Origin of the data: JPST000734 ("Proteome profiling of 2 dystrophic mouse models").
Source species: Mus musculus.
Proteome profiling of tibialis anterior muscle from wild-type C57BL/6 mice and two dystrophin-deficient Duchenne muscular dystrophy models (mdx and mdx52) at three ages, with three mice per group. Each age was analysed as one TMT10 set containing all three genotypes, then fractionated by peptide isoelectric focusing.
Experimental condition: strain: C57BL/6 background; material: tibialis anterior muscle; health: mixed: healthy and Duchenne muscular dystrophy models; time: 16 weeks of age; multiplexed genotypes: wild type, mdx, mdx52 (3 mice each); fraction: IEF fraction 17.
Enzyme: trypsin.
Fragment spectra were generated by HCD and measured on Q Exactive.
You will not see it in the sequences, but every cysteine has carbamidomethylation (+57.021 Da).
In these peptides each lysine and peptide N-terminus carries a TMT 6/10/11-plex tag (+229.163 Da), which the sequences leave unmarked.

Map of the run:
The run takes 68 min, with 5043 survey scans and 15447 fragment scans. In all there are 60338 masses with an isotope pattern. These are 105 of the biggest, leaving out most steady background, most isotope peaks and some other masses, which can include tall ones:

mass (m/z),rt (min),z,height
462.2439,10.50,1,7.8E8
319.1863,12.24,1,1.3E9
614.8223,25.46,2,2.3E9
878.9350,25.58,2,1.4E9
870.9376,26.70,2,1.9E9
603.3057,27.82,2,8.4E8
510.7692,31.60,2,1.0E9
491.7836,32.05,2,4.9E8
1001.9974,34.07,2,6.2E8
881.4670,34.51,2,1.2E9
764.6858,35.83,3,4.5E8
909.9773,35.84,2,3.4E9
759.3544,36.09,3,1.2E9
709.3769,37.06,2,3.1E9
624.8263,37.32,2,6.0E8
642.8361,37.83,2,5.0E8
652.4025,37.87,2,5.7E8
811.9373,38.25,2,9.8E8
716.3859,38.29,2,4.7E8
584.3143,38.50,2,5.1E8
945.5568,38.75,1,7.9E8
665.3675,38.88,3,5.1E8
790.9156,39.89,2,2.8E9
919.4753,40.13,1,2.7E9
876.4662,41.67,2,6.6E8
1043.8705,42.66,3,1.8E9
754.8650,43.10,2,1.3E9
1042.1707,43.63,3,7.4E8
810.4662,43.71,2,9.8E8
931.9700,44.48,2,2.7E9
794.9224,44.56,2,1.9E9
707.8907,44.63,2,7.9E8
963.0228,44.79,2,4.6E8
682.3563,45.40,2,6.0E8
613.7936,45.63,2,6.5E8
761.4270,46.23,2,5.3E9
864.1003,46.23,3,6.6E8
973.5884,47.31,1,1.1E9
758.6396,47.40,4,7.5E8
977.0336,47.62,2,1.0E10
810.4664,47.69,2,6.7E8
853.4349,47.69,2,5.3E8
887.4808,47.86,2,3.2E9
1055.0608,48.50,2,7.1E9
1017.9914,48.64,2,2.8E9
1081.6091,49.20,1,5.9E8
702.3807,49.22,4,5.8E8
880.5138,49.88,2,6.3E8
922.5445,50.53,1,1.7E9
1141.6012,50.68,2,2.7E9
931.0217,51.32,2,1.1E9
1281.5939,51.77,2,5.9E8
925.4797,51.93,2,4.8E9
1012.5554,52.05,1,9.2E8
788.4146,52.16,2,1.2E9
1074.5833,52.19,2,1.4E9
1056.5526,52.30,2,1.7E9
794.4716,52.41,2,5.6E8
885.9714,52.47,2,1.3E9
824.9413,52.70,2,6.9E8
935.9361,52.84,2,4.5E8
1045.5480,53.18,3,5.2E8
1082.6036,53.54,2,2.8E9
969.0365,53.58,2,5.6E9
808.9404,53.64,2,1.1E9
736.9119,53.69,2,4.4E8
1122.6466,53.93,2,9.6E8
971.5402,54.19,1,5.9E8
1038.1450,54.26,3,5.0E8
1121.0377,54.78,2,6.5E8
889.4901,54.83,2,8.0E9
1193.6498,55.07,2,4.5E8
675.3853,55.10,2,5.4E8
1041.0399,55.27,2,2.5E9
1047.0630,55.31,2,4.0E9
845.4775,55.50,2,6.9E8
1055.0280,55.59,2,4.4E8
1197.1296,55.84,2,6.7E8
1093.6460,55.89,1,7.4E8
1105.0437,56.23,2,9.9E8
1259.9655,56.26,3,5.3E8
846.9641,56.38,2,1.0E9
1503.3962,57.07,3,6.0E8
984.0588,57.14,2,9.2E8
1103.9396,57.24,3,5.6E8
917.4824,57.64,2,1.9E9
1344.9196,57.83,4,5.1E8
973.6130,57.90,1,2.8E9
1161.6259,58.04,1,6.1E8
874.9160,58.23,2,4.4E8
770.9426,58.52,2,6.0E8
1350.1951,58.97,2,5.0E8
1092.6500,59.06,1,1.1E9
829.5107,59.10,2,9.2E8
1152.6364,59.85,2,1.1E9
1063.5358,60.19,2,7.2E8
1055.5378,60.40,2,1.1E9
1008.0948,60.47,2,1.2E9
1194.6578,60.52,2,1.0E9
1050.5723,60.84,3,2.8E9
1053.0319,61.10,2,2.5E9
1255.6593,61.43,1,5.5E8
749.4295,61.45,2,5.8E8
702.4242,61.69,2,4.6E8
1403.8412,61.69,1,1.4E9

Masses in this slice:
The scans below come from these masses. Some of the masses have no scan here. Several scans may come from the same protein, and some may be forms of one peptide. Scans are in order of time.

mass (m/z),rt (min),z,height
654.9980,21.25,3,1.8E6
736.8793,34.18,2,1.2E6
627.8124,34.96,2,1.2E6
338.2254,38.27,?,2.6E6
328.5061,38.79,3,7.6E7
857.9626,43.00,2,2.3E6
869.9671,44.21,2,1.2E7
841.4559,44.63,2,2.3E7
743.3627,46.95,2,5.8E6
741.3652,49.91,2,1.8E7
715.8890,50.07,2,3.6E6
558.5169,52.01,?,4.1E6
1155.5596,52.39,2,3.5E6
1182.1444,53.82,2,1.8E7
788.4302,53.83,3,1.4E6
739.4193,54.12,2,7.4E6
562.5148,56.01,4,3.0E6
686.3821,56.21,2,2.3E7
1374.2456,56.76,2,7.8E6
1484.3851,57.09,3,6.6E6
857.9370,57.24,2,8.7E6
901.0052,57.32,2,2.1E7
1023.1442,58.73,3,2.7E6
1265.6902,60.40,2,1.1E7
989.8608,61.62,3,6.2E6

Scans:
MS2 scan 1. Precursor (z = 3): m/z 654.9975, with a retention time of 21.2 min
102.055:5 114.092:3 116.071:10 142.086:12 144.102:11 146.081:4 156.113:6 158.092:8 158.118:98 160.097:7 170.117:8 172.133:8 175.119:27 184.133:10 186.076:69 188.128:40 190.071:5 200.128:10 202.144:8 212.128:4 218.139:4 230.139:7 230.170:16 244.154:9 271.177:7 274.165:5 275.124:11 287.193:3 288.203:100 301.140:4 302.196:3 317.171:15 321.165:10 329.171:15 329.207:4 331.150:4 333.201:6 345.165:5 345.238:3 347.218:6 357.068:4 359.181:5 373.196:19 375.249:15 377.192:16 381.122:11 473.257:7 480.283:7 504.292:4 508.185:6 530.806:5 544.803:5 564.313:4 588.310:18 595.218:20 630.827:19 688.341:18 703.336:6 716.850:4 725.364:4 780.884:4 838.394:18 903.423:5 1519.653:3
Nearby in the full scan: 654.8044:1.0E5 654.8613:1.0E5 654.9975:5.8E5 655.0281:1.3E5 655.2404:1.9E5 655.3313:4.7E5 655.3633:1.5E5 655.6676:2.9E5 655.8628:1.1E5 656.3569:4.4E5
Putative peptide: GGEKEEGDDGQDLR, 99%
What each peak is:
  102.055 immonium E
  158.092 y1-NH3
  175.119 y1
  230.170 cleaved tag
  271.177 y2-NH3
  287.193 b1
  288.203 y2
  473.257 b3
  480.283 b5++
  544.803 b6++
  564.313 b7-H2O++
  588.310 y5
  630.827 b8++
  688.341 b9++
  703.336 y6
  716.850 b10++
  780.884 b11++
  838.394 b12++

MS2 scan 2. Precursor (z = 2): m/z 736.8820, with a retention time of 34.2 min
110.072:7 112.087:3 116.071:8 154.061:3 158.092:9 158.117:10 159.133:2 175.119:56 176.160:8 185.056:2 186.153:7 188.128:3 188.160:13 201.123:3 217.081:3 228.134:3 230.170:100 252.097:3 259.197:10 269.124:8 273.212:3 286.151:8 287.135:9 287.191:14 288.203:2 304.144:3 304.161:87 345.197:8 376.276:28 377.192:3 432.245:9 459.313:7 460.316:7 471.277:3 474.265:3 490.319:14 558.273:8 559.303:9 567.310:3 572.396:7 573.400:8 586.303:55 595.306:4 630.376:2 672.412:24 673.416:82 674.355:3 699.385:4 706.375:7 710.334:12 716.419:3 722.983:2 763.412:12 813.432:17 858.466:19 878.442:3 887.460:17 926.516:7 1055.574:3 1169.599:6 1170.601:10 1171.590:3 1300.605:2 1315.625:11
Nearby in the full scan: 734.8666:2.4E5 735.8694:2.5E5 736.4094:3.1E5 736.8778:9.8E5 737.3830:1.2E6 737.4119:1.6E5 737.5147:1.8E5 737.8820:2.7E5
Putative peptide: GPSDINLQDER, 99%
What each peak is:
  112.087 immonium R-NH3
  158.092 y1-NH3
  175.119 y1
  230.170 cleaved tag
  259.197 a1
  286.151 y2-H2O
  287.135 y2-NH3
  287.191 b1
  304.161 y2
  471.277 b3
  586.303 b4
  699.385 b5
  813.432 b6
  887.460 y7
  926.516 b7
  1169.599 b9

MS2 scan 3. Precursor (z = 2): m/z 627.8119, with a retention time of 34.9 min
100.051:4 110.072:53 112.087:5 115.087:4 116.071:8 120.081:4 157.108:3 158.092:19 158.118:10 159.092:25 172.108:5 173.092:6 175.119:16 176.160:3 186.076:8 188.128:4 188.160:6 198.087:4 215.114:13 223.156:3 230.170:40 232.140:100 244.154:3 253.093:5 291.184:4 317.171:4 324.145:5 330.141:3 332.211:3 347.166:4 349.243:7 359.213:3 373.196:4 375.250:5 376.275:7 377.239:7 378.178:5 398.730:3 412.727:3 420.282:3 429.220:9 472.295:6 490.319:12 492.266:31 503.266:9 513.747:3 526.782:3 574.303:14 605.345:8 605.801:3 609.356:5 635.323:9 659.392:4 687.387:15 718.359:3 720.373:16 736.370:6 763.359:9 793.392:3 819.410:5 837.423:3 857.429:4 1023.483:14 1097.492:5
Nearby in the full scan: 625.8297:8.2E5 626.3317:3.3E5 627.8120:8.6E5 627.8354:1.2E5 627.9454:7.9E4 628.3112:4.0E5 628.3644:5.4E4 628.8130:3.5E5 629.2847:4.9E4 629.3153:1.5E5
Putative peptide: FDE(me)TTADGR, 90%
What each peak is:
  112.087 immonium R-NH3
  120.081 immonium F
  157.108 y1-H2O
  158.092 y1-NH3
  173.092 int. TA
  175.119 y1
  215.114 y2-NH3
  230.170 cleaved tag
  232.140 y2
  330.141 y3-NH3
  347.166 y3
  349.243 a1
  377.239 b1
  492.266 b2
  635.323 b3
  718.359 b4-H2O
  736.370 b4
  763.359 y7
  819.410 b5-H2O
  837.423 b5
  1023.483 b7

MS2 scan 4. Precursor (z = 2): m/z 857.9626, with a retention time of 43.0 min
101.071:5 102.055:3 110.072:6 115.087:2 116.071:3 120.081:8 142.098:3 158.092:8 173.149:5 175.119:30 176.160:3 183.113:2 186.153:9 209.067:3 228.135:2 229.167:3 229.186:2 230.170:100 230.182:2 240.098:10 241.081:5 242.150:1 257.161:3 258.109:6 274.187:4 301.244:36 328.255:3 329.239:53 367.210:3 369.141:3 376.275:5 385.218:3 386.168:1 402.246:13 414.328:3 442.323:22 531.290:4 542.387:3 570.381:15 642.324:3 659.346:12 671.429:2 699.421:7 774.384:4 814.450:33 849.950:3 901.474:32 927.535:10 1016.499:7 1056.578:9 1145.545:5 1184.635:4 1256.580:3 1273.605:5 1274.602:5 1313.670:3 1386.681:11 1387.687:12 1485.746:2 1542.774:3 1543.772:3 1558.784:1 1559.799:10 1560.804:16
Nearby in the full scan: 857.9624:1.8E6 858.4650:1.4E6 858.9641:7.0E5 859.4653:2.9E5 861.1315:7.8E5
Putative peptide: VLQEDLEQEQVR, 99%
What each peak is:
  101.071 immonium Q
  102.055 immonium E
  158.092 y1-NH3
  175.119 y1
  228.135 int. QV
  230.170 cleaved tag
  240.098 int. QE-H2O
  242.150 int. LQ
  257.161 y2-NH3
  258.109 int. QE
  274.187 y2
  301.244 a1
  329.239 b1
  385.218 y3-NH3
  386.168 int. QEQ
  402.246 y3
  414.328 a2
  442.323 b2
  531.290 y4
  542.387 a3
  570.381 b3
  642.324 y5-NH3
  659.346 y5
  671.429 a4
  699.421 b4
  814.450 b5
  901.474 y7
  927.535 b6
  1016.499 y8
  1056.578 b7
  1145.545 y9
  1184.635 b8
  1256.580 y10-NH3
  1273.605 y10
  1274.602 y10 iso1
  1313.670 b9
  1386.681 y11
  1387.687 y11 iso1

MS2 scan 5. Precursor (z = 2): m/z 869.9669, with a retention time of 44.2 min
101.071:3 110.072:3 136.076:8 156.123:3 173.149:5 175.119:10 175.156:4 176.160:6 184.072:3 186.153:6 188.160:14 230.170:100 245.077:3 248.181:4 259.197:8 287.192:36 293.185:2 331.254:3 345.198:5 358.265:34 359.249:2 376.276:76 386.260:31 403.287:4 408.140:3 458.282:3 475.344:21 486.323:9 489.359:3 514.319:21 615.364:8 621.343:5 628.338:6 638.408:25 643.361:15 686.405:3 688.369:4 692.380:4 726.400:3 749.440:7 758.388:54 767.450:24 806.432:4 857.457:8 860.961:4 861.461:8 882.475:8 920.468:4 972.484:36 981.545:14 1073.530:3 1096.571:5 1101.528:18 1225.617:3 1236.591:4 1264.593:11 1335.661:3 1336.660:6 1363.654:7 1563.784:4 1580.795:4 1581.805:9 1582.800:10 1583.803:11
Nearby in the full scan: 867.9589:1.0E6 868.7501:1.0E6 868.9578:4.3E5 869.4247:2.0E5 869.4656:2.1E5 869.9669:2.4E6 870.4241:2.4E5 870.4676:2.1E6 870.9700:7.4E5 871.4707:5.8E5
Putative peptide: GVQEDVDEYVK, 99%
What each peak is:
  101.071 immonium Q
  136.076 immonium Y
  230.170 cleaved tag
  245.077 int. ED
  259.197 a1
  287.192 b1
  358.265 a2
  359.249 y1-NH3
  376.276 y1
  386.260 b2
  408.140 int. DEY
  475.344 y2
  486.323 a3
  514.319 b3
  615.364 a4
  638.408 y3
  643.361 b4
  749.440 y4-H2O
  758.388 b5
  767.450 y4
  857.457 b6
  860.961 p-H2O++
  861.461 p-NH3++
  882.475 y5
  972.484 b7
  981.545 y6
  1073.530 a8
  1096.571 y7
  1101.528 b8
  1225.617 y8
  1236.591 a9
  1264.593 b9
  1335.661 y9-H2O
  1363.654 b10

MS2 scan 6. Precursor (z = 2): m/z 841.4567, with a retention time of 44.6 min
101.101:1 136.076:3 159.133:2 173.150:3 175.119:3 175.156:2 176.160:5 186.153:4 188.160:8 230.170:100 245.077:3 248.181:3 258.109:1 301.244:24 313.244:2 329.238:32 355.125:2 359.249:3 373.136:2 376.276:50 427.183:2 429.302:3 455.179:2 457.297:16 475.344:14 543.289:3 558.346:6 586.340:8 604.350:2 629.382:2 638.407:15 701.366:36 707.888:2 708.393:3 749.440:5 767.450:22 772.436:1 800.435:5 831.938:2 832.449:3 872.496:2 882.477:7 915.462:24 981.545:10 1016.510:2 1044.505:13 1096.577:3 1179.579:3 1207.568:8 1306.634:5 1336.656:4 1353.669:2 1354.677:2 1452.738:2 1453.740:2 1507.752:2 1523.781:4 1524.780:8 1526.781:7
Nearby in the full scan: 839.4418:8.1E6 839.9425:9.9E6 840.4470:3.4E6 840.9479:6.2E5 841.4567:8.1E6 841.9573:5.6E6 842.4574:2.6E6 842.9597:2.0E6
Against scan 5, this peptide measures about 57.02 Da lighter. The peaks in common include scan 5's y1, y2, y3, y4, y5, y6 and y7. Moved by the same mass: that scan's b2 to 329.238 (b1 here), b3 to 457.297 (b2 here), b4 to 586.340 (b3 here), b5 to 701.366 (b4 here), b6 to 800.435 (b5 here).
Putative peptide: VQEDVDEYVK, 99%
What each peak is:
  136.076 immonium Y
  230.170 cleaved tag
  245.077 int. ED
  258.109 int. QE
  301.244 a1
  329.238 b1
  355.125 int. QED-H2O
  359.249 y1-NH3
  373.136 int. QED
  376.276 y1
  429.302 a2
  457.297 b2
  475.344 y2
  558.346 a3
  586.340 b3
  638.407 y3
  701.366 b4
  749.440 y4-H2O
  767.450 y4
  772.436 a5
  800.435 b5
  832.449 p-H2O++
  882.477 y5
  915.462 b6
  981.545 y6
  1016.510 a7
  1044.505 b7
  1096.577 y7
  1179.579 a8
  1207.568 b8
  1306.634 b9
  1336.656 y9-NH3
  1353.669 y9
  1354.677 y9 iso1

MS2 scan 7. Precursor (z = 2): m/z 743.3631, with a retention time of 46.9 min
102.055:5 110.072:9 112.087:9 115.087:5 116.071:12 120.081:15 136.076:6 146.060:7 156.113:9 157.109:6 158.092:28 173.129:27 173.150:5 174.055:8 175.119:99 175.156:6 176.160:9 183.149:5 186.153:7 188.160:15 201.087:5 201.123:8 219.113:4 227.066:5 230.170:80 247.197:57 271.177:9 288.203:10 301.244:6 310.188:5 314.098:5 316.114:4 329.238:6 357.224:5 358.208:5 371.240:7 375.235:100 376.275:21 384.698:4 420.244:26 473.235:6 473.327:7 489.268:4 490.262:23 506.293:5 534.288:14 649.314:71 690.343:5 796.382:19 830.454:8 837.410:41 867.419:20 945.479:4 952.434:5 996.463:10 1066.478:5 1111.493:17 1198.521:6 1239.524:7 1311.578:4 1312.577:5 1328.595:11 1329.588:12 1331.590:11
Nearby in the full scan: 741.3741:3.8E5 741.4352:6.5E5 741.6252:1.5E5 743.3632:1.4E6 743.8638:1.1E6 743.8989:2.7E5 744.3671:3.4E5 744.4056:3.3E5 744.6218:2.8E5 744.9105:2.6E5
Putative peptide: W(kyn)NDFAEDSLR, 90%
What each peak is:
  102.055 immonium E
  112.087 immonium R-NH3
  120.081 immonium F
  157.109 y1-H2O
  158.092 y1-NH3
  173.129 int. SL-CO
  175.119 y1
  201.087 int. AE
  201.123 int. SL
  219.113 int. FA
  230.170 cleaved tag
  271.177 y2-NH3
  288.203 y2
  316.114 int. AED
  357.224 y3-H2O
  358.208 y3-NH3
  375.235 y3
  420.244 b1
  473.235 y4-NH3
  490.262 y4
  506.293 a2
  534.288 b2
  649.314 b3
  690.343 y6
  796.382 b4
  837.410 y7
  867.419 b5
  952.434 y8
  996.463 b6
  1066.478 y9
  1111.493 b7
  1198.521 b8

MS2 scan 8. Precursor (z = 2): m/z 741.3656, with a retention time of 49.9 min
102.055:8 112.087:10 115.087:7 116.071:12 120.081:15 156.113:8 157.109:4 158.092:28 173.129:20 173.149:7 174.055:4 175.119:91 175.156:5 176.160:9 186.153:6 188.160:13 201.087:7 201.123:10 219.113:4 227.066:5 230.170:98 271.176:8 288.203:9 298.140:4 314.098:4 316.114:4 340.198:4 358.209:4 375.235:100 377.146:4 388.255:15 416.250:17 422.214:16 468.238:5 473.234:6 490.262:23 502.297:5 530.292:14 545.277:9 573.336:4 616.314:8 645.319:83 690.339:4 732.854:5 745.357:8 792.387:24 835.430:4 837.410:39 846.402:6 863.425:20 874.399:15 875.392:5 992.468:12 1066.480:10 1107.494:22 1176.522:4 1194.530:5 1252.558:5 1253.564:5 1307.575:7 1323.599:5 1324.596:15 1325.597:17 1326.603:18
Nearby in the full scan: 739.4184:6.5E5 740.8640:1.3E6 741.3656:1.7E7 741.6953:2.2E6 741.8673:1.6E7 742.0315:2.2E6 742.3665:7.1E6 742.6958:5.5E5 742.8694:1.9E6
Compared with scan 7, the neutral mass is about 4.00 Da lighter. Shared peaks include that scan's y1, y2, y3, y4, y6, y7 and y9. Moved by the same mass: that scan's b1 to 416.250, b2 to 530.292, b3 to 645.319, b4 to 792.387, b5 to 863.425.
Putative peptide: WNDFAEDSLR, 99%
What each peak is:
  102.055 immonium E
  112.087 immonium R-NH3
  120.081 immonium F
  157.109 y1-H2O
  158.092 y1-NH3
  173.129 int. SL-CO
  175.119 y1
  201.087 int. AE
  201.123 int. SL
  219.113 int. FA
  230.170 cleaved tag
  271.176 y2-NH3
  288.203 y2
  316.114 int. AED
  358.209 y3-NH3
  375.235 y3
  377.146 int. NDF
  388.255 a1
  416.250 b1
  473.234 y4-NH3
  490.262 y4
  502.297 a2
  530.292 b2
  645.319 b3
  690.339 y6
  732.854 p-NH3++
  792.387 b4
  835.430 a5
  837.410 y7
  846.402 b5-NH3
  863.425 b5
  992.468 b6
  1066.480 y9
  1107.494 b7
  1176.522 b8-H2O
  1194.530 b8

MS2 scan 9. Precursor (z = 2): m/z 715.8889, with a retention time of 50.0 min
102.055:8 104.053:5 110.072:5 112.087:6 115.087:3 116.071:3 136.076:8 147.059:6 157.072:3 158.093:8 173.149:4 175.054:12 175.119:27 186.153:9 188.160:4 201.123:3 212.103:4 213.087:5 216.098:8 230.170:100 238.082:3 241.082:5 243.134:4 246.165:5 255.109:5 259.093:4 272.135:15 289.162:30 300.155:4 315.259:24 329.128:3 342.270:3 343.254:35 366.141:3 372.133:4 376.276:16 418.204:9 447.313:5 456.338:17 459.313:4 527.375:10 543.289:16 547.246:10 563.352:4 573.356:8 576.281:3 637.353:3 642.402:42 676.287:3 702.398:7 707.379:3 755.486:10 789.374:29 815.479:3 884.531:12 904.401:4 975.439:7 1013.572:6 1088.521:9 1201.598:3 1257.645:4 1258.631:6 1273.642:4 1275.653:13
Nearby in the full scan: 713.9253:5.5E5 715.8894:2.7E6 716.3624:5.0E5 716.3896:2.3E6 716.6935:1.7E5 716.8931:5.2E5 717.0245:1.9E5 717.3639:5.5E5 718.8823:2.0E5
Putative peptide: ILADLEEENR, 99%
What each peak is:
  102.055 immonium E
  112.087 immonium R-NH3
  158.093 y1-NH3
  175.119 y1
  230.170 cleaved tag
  241.082 int. EE-H2O
  243.134 int. LE
  259.093 int. EE
  272.135 y2-NH3
  289.162 y2
  300.155 int. LAD
  315.259 a1
  343.254 b1
  418.204 y3
  456.338 b2
  527.375 b3
  547.246 y4
  642.402 b4
  676.287 y5
  707.379 p-NH3++
  755.486 b5
  789.374 y6
  884.531 b6
  904.401 y7
  975.439 y8
  1013.572 b7
  1088.521 y9

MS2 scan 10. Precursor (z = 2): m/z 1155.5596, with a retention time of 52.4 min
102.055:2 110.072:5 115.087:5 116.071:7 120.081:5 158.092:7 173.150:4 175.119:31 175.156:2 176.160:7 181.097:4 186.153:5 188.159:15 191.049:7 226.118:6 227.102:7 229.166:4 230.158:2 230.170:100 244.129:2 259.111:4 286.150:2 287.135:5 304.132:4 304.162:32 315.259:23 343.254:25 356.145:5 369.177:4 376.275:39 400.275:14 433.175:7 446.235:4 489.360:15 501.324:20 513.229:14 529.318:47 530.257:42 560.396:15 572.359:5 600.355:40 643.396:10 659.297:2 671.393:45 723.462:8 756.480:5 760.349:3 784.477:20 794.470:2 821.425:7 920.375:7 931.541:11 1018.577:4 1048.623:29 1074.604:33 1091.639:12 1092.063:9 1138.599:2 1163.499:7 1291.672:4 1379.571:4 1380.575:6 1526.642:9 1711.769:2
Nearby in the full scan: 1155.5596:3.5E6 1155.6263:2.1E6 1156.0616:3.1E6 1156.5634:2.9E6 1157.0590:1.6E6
Putative peptide: LGEAALFSESGVCTEPEER, 99%
What each peak is:
  102.055 immonium E
  120.081 immonium F
  158.092 y1-NH3
  175.119 y1
  226.118 int. SGV-H2O
  227.102 int. EP
  230.170 cleaved tag
  244.129 int. SGV
  286.150 y2-H2O
  287.135 y2-NH3
  304.162 y2
  315.259 a1
  343.254 b1
  356.145 int. EPE
  400.275 b2
  501.324 a3
  513.229 y4-NH3
  529.318 b3
  530.257 y4
  572.359 a4
  600.355 b4
  643.396 a5
  659.297 y5
  671.393 b5
  756.480 a6
  760.349 y6
  784.477 b6
  920.375 y7
  931.541 b7
  1018.577 b8
  1163.499 y10
  1291.672 b11
  1379.571 y12
  1380.575 y12 iso1
  1526.642 y13

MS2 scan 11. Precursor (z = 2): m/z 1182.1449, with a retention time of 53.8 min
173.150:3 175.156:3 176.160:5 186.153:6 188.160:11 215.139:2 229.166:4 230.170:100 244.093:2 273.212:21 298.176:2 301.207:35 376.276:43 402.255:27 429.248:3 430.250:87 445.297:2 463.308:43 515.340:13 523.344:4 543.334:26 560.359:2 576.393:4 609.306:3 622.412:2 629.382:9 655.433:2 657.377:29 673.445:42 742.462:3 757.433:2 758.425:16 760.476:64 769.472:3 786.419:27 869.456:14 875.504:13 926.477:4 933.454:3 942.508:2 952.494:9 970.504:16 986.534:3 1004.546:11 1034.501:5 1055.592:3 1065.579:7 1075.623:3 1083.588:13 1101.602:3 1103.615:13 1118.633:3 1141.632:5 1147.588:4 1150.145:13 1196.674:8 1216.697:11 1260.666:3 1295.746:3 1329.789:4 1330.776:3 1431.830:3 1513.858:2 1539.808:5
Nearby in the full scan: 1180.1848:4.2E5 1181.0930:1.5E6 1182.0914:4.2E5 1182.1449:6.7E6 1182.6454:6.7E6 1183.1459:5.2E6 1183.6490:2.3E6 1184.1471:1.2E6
Putative peptide: AEINEM(ox)TIIVEDSPLSK, 99%
What each peak is:
  215.139 int. TI
  230.170 cleaved tag
  244.093 int. NE
  273.212 a1
  298.176 int. SPL
  301.207 b1
  376.276 y1
  402.255 a2
  430.250 b2
  445.297 y2-H2O
  463.308 y2
  515.340 a3
  543.334 b3
  576.393 y3
  629.382 a4
  655.433 y4-H2O
  657.377 b4
  673.445 y4
  742.462 y5-H2O
  758.425 a5
  760.476 y5
  786.419 b5
  869.456 b6-CH4SO
  875.504 y6
  933.454 b6
  970.504 b7-CH4SO
  986.534 y7-H2O
  1004.546 y7
  1034.501 b7
  1083.588 b8-CH4SO
  1103.615 y8
  1147.588 b8
  1150.145 p-CH4SO++
  1196.674 b9-CH4SO
  1216.697 y9
  1260.666 b9
  1295.746 b10-CH4SO
  1329.789 y10
  1513.858 y12-CH4SO
  1539.808 b12-CH4SO

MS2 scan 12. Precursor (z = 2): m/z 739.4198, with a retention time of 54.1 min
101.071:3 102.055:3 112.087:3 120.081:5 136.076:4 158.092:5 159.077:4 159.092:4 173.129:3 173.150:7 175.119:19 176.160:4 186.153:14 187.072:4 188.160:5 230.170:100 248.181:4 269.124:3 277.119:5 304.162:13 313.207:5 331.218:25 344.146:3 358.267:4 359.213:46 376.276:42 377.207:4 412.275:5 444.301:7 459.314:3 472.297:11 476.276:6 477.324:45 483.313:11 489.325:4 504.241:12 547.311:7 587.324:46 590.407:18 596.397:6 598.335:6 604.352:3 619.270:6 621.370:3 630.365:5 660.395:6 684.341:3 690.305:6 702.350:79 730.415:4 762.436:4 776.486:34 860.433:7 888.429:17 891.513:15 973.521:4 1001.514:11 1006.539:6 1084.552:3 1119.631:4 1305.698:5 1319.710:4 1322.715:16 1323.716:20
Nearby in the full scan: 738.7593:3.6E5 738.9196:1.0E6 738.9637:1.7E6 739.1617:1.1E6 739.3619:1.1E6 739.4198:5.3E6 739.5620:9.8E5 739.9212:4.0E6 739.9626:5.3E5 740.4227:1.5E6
Putative peptide: ELDDWLTK, 99%
What each peak is:
  102.055 immonium E
  159.092 immonium W
  230.170 cleaved tag
  331.218 a1
  344.146 int. LDD
  358.267 y1-H2O
  359.213 b1
  376.276 y1
  444.301 a2
  459.314 y2-H2O
  472.297 b2
  477.324 y2
  587.324 b3
  590.407 y3
  684.341 b4-H2O
  702.350 b4
  730.415 p-H2O++
  776.486 y4
  860.433 a5
  888.429 b5
  891.513 y5
  973.521 a6
  1001.514 b6
  1006.539 y6
  1084.552 b7-H2O
  1119.631 y7

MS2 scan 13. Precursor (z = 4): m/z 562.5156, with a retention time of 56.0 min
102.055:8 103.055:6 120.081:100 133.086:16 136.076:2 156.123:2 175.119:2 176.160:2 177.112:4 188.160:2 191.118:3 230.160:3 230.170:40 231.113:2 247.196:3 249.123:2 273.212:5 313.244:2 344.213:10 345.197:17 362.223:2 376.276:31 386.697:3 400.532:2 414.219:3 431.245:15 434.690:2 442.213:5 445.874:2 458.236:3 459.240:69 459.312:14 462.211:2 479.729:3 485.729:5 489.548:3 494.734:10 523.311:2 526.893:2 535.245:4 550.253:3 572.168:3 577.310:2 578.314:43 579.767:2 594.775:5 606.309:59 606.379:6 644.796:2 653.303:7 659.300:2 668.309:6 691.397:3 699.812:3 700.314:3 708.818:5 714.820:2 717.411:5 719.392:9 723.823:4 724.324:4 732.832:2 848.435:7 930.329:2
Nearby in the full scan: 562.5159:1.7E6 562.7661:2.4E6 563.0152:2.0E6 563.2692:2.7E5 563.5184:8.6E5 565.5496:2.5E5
Putative peptide: DNFIEFAESEQFM(ox)K plus a calcium ion in place of two protons (+37.947 Da), site not determined, 90%
What each peak is:
  102.055 immonium E
  120.081 immonium F
  230.170 cleaved tag
  345.197 b1
  376.276 y1
  431.245 a2
  442.213 b2-NH3
  459.240 b2
  459.312 y2-CH4SO
  523.311 y2
  578.314 a3
  606.309 b3
  606.379 y3-CH4SO
  668.309 y9-CH4SO++
  691.397 a4
  700.314 y9++
  719.392 b4
  848.435 b5

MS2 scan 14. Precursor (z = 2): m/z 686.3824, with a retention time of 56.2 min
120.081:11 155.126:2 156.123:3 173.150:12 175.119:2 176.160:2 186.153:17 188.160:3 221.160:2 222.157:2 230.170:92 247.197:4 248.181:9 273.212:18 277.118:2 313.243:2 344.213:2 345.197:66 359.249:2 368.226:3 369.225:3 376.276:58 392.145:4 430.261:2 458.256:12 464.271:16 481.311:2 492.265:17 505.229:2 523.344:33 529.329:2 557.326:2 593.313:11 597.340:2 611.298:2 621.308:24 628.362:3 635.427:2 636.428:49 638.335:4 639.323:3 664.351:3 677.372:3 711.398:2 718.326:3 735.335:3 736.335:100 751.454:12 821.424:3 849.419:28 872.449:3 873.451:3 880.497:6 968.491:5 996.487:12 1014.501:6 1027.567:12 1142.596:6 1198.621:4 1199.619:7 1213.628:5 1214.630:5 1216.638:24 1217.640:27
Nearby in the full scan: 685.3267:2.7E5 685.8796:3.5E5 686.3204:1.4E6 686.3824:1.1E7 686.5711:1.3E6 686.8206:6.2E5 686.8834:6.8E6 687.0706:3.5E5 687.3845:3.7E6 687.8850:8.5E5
Putative peptide: DFEDLFK, 99%
What each peak is:
  120.081 immonium F
  230.170 cleaved tag
  277.118 int. FE
  345.197 b1
  359.249 y1-NH3
  376.276 y1
  392.145 int. FED
  464.271 a2
  492.265 b2
  505.229 int. FEDL
  523.344 y2
  593.313 a3
  621.308 b3
  636.428 y3
  677.372 p-H2O++
  718.326 b4-H2O
  736.335 b4
  751.454 y4
  821.424 a5
  849.419 b5
  880.497 y5
  968.491 a6
  996.487 b6
  1027.567 y6

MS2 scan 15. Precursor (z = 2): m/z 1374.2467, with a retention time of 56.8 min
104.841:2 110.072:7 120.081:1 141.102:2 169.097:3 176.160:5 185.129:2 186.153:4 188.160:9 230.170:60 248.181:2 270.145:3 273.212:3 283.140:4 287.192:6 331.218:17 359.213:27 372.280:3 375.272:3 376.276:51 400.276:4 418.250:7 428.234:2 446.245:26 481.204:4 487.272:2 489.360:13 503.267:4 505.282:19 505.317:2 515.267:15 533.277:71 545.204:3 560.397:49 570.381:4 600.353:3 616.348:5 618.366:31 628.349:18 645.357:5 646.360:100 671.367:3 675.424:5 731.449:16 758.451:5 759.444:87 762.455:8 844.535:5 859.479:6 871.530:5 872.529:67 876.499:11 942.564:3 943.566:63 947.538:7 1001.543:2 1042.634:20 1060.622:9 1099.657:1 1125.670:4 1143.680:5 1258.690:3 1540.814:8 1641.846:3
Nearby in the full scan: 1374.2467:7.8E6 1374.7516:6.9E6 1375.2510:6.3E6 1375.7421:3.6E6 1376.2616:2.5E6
Putative peptide: ESSLILAVTPANM(ox)DLANSDALK, 99%
What each peak is:
  141.102 int. PA-CO
  169.097 int. PA
  185.129 int. LA
  230.170 cleaved tag
  270.145 int. TPA
  283.140 int. PAN
  331.218 a1
  359.213 b1
  376.276 y1
  418.250 a2
  428.234 b2-H2O
  446.245 b2
  489.360 y2
  505.282 a3
  515.267 b3-H2O
  533.277 b3
  545.204 int. PANM(ox)D
  560.397 y3
  618.366 a4
  628.349 b4-H2O
  646.360 b4
  675.424 y4
  731.449 a5
  759.444 b5
  762.455 y5
  844.535 a6
  859.479 y6-NH3
  872.529 b6
  876.499 y6
  943.566 b7
  947.538 y7
  1042.634 b8
  1060.622 y8
  1125.670 b9-H2O
  1143.680 b9
  1258.690 y10-CH4SO
  1540.814 y13-CH4SO

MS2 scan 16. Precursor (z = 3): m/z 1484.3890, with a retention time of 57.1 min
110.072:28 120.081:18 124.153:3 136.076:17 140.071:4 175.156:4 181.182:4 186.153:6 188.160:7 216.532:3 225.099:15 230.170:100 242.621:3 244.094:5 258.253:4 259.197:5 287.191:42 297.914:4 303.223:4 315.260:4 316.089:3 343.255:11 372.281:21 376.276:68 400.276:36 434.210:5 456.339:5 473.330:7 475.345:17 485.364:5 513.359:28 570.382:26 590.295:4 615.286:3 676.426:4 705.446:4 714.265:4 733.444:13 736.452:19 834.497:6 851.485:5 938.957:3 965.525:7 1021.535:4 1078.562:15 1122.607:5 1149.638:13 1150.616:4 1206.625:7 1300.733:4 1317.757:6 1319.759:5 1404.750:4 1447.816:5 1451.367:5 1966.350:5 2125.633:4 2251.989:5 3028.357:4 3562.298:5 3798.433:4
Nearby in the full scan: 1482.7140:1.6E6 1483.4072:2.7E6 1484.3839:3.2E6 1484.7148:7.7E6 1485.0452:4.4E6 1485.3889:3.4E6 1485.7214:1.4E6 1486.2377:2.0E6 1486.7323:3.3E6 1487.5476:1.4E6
Putative peptide: ILGYTEDQVVSCDFNSNSHSSTFDAGAGIALNDNFVK, 90%
What each peak is:
  110.072 immonium H
  120.081 immonium F
  136.076 immonium Y
  230.170 cleaved tag
  244.094 int. DAG
  315.260 a1
  343.255 b1
  376.276 y1
  456.339 b2
  475.345 y2
  485.364 a3
  513.359 b3
  676.426 b4
  736.452 y4
  851.485 y5
  965.525 y6
  1021.535 b7
  1149.638 y8
  1319.759 y10
  1447.816 y12

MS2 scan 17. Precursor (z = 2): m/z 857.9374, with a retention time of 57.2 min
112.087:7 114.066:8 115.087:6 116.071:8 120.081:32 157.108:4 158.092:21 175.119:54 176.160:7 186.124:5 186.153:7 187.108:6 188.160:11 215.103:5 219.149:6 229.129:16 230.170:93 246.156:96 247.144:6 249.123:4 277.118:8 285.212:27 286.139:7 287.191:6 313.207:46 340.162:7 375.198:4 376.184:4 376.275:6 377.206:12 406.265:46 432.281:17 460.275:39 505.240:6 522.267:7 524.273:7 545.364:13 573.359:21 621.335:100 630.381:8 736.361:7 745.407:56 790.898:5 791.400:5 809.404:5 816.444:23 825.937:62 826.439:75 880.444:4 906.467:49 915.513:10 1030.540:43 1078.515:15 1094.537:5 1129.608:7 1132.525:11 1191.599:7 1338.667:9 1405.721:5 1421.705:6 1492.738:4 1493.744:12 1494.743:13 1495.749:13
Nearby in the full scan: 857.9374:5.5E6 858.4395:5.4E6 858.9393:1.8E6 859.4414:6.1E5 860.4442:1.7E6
Putative peptide: M(ox)FLGDAVDVFEAR, 99%
What each peak is:
  112.087 immonium R-NH3
  120.081 immonium F
  157.108 y1-H2O
  158.092 y1-NH3
  175.119 y1
  229.129 y2-NH3
  230.170 cleaved tag
  246.156 y2
  286.139 int. LGD
  375.198 y3
  376.184 int. VFE
  377.206 b1
  460.275 b2-CH4SO
  505.240 y4-NH3
  522.267 y4
  524.273 b2
  573.359 b3-CH4SO
  621.335 y5
  630.381 b4-CH4SO
  736.361 y6
  745.407 b5-CH4SO
  791.400 b5-H2O
  809.404 b5
  816.444 b6-CH4SO
  825.937 p-CH4SO++
  826.439 p-CH4SO++ iso1
  880.444 b6
  906.467 y8
  915.513 b7-CH4SO
  1030.540 b8-CH4SO
  1078.515 y10
  1094.537 b8
  1129.608 b9-CH4SO
  1191.599 y11
  1338.667 y12
  1405.721 b11-CH4SO

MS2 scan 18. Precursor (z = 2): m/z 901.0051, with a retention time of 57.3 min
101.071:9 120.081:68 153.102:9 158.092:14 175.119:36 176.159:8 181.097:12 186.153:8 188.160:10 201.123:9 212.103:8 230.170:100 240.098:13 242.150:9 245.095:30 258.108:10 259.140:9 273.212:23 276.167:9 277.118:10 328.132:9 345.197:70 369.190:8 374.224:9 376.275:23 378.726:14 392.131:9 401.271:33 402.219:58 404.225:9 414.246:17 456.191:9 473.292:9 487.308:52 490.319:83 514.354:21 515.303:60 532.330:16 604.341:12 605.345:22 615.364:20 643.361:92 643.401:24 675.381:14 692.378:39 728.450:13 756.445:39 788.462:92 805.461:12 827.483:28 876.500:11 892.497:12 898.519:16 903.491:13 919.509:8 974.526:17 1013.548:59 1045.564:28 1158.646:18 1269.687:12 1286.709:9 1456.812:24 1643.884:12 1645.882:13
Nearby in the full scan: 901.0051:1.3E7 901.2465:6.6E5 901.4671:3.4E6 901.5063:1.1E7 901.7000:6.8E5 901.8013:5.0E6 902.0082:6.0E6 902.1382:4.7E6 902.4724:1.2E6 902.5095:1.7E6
Putative peptide: DGLQLAADIASLQTR, 99%
What each peak is:
  101.071 immonium Q
  158.092 y1-NH3
  175.119 y1
  201.123 int. SL
  230.170 cleaved tag
  242.150 int. LQ
  258.108 int. AAD
  259.140 y2-NH3
  276.167 y2
  345.197 b1
  374.224 a2
  402.219 b2
  404.225 y3
  487.308 a3
  515.303 b3
  604.341 y5
  615.364 a4
  643.361 b4
  675.381 y6
  728.450 a5
  756.445 b5
  788.462 y7
  827.483 b6
  892.497 p-NH3++
  898.519 b7
  903.491 y8
  974.526 y9
  1013.548 b8
  1045.564 y10
  1158.646 y11
  1269.687 y12-NH3
  1286.709 y12
  1456.812 y14

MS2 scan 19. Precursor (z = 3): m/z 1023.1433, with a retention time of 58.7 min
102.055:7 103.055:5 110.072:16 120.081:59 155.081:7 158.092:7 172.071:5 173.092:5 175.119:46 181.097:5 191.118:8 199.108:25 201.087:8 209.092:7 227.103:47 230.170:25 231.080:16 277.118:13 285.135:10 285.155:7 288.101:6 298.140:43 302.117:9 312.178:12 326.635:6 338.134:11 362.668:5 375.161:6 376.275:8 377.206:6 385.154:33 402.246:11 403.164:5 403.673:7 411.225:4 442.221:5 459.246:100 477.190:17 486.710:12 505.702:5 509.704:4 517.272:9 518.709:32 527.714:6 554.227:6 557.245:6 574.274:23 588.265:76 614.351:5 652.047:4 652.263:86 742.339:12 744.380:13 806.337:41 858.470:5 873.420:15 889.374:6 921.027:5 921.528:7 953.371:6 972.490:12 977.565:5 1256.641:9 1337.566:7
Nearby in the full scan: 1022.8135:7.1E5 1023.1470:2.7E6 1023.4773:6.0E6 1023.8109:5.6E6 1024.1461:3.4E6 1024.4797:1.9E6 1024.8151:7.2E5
Putative peptide: M(ox)CDPGM(ox)TAFEPEALGNLVEGLDFHR, 99%
What each peak is:
  102.055 immonium E
  110.072 immonium H
  120.081 immonium F
  155.081 int. PG
  158.092 y1-NH3
  172.071 int. GN
  173.092 int. TA
  175.119 y1
  199.108 int. EP-CO
  201.087 int. EA
  209.092 int. EP-H2O
  227.103 int. EP
  230.170 cleaved tag
  277.118 int. FE
  285.135 int. FH
  285.155 int. LGN
  298.140 int. PEA
  302.117 int. PGM(ox)
  312.178 y2
  377.206 b1
  403.164 int. PGM(ox)T
  411.225 int. PEAL
  442.221 y3-NH3
  459.246 y3
  557.245 y4-NH3
  574.274 y4
  588.265 b3-CH4SO
  652.263 b3
  742.339 b5-CH4SO
  744.380 y6
  806.337 b5
  873.420 y7
  889.374 b6-CH4SO
  953.371 b6
  972.490 y8
  1256.641 y11
  1337.566 b10-CH4SO

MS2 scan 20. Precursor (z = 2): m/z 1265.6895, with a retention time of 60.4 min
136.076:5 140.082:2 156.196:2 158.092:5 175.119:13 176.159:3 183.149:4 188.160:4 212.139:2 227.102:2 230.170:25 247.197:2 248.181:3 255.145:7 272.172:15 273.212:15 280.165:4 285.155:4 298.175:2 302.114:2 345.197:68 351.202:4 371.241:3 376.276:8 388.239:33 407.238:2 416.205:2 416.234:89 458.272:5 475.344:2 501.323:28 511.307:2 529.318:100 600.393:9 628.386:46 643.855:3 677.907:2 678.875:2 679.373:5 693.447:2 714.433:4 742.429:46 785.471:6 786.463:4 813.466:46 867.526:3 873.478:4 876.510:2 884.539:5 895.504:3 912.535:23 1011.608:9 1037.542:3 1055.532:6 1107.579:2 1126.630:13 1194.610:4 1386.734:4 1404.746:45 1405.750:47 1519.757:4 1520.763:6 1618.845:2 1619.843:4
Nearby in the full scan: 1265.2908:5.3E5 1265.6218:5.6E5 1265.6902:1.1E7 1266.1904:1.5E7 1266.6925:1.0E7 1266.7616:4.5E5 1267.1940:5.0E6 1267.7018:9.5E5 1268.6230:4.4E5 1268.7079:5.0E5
Putative peptide: DALVNAVVDPLSAYSSAVASVPR, 95%
What each peak is:
  136.076 immonium Y
  158.092 y1-NH3
  175.119 y1
  230.170 cleaved tag
  255.145 y2-NH3
  272.172 y2
  280.165 int. PLS-H2O
  285.155 int. VNA
  298.175 int. PLS
  345.197 b1
  371.241 y3
  388.239 a2
  416.234 b2
  458.272 y4
  501.323 a3
  511.307 b3-H2O
  529.318 b3
  600.393 a4
  628.386 b4
  714.433 a5
  742.429 b5
  785.471 a6
  813.466 b6
  873.478 y9
  884.539 a7
  895.504 b7-NH3
  912.535 b7
  1011.608 b8
  1107.579 y11
  1126.630 b9
  1194.610 y12
  1386.734 y14-H2O
  1404.746 y14
  1405.750 y14 iso1
  1618.845 y16

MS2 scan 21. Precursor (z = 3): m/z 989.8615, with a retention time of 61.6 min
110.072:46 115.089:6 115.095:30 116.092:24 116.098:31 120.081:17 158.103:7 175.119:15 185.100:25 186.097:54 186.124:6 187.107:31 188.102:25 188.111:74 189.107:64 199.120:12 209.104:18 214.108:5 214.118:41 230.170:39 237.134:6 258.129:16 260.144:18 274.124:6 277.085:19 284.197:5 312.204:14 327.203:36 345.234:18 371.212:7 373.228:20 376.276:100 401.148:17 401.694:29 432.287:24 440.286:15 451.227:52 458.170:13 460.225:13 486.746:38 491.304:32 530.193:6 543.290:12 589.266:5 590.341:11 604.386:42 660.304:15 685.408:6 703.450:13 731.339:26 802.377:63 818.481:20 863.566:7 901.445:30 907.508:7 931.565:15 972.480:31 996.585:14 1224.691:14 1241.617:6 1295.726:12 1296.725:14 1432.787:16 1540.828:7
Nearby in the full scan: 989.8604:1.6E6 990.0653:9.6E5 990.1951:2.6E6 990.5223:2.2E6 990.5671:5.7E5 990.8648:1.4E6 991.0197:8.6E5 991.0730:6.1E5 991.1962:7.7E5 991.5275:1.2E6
Putative peptide: DDEAAAVALSSLVHALDELNM(ox)VAIVR, 90%
What each peak is:
  110.072 immonium H
  175.119 y1
  230.170 cleaved tag
  460.225 b2
  589.266 b3
  660.304 b4
  731.339 b5
  802.377 b6
  901.445 b7
  972.480 b8
  996.585 y9-CH4SO
  1224.691 y11-CH4SO
  1241.617 b11-H2O
  1295.726 y12-CH4SO
  1296.725 y12-CH4SO iso1
  1432.787 y13-CH4SO

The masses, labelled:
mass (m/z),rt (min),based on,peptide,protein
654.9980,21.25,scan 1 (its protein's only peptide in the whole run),GGEKEEGDDGQDLR,Akap13 (rests on one peptide)
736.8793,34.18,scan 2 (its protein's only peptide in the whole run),GPSDINLQDER,Arhgap23 (rests on one peptide)
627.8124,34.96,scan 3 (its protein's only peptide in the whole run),FDE(me)TTADGR,Fabp5 (rests on one peptide)
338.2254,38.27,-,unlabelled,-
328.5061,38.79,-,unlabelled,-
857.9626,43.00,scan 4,VLQEDLEQEQVR,Dmd
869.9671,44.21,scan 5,GVQEDVDEYVK,Rcn2
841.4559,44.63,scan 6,VQEDVDEYVK,Rcn2
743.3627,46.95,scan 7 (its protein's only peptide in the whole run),W(kyn)NDFAEDSLR,Opa1 (rests on one peptide)
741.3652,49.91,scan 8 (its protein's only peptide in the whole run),WNDFAEDSLR,Opa1 (rests on one peptide)
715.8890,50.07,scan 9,ILADLEEENR,Dmd
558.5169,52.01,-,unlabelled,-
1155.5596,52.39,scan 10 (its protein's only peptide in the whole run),LGEAALFSESGVCTEPEER,Uncharacterized protein FLJ45252 homolog (Q6PIU9) (rests on one peptide)
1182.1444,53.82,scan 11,AEINEM(ox)TIIVEDSPLSK,Klhl31
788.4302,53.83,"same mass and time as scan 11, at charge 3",AEINEM(ox)TIIVEDSPLSK,Klhl31
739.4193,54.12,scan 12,ELDDWLTK,Dmd
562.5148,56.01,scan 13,"DNFIEFAESEQFM(ox)K plus a calcium ion in place of two protons (+37.947 Da), site not determined",Klhl31
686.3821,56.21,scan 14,DFEDLFK,Dmd
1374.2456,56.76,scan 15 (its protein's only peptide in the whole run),ESSLILAVTPANM(ox)DLANSDALK,Dnm2 (rests on one peptide)
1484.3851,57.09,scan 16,ILGYTEDQVVSCDFNSNSHSSTFDAGAGIALNDNFVK,Gapdh
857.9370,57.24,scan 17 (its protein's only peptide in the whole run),M(ox)FLGDAVDVFEAR,Nup58 (rests on one peptide)
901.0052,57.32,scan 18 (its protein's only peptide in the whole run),DGLQLAADIASLQTR,Vma22 (rests on one peptide)
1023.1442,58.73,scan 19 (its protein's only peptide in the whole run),M(ox)CDPGM(ox)TAFEPEALGNLVEGLDFHR,Camk2a (rests on one peptide)
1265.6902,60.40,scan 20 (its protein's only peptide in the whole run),DALVNAVVDPLSAYSSAVASVPR,Sec24b (rests on one peptide)
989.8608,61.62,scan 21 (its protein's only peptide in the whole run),DDEAAAVALSSLVHALDELNM(ox)VAIVR,Xrcc5 (rests on one peptide)

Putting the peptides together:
- Scans 4, 9, 12 and 14: 4 peptides of Dystrophin (Dmd, P11531). These scans cover residues 461-468, 497-508, 2029-2035 and 3502-3511 of its 3678 residues.
- Scans 5 and 6: 2 peptides of Reticulocalbin-2 (Rcn2, Q8BP92). These scans cover residues 49-59 of its 320 residues.
- Scans 11 and 13: 2 peptides of Kelch-like protein 31 (Klhl31, Q8BWA5). These scans cover residues 13-29 and 197-210 of its 634 residues.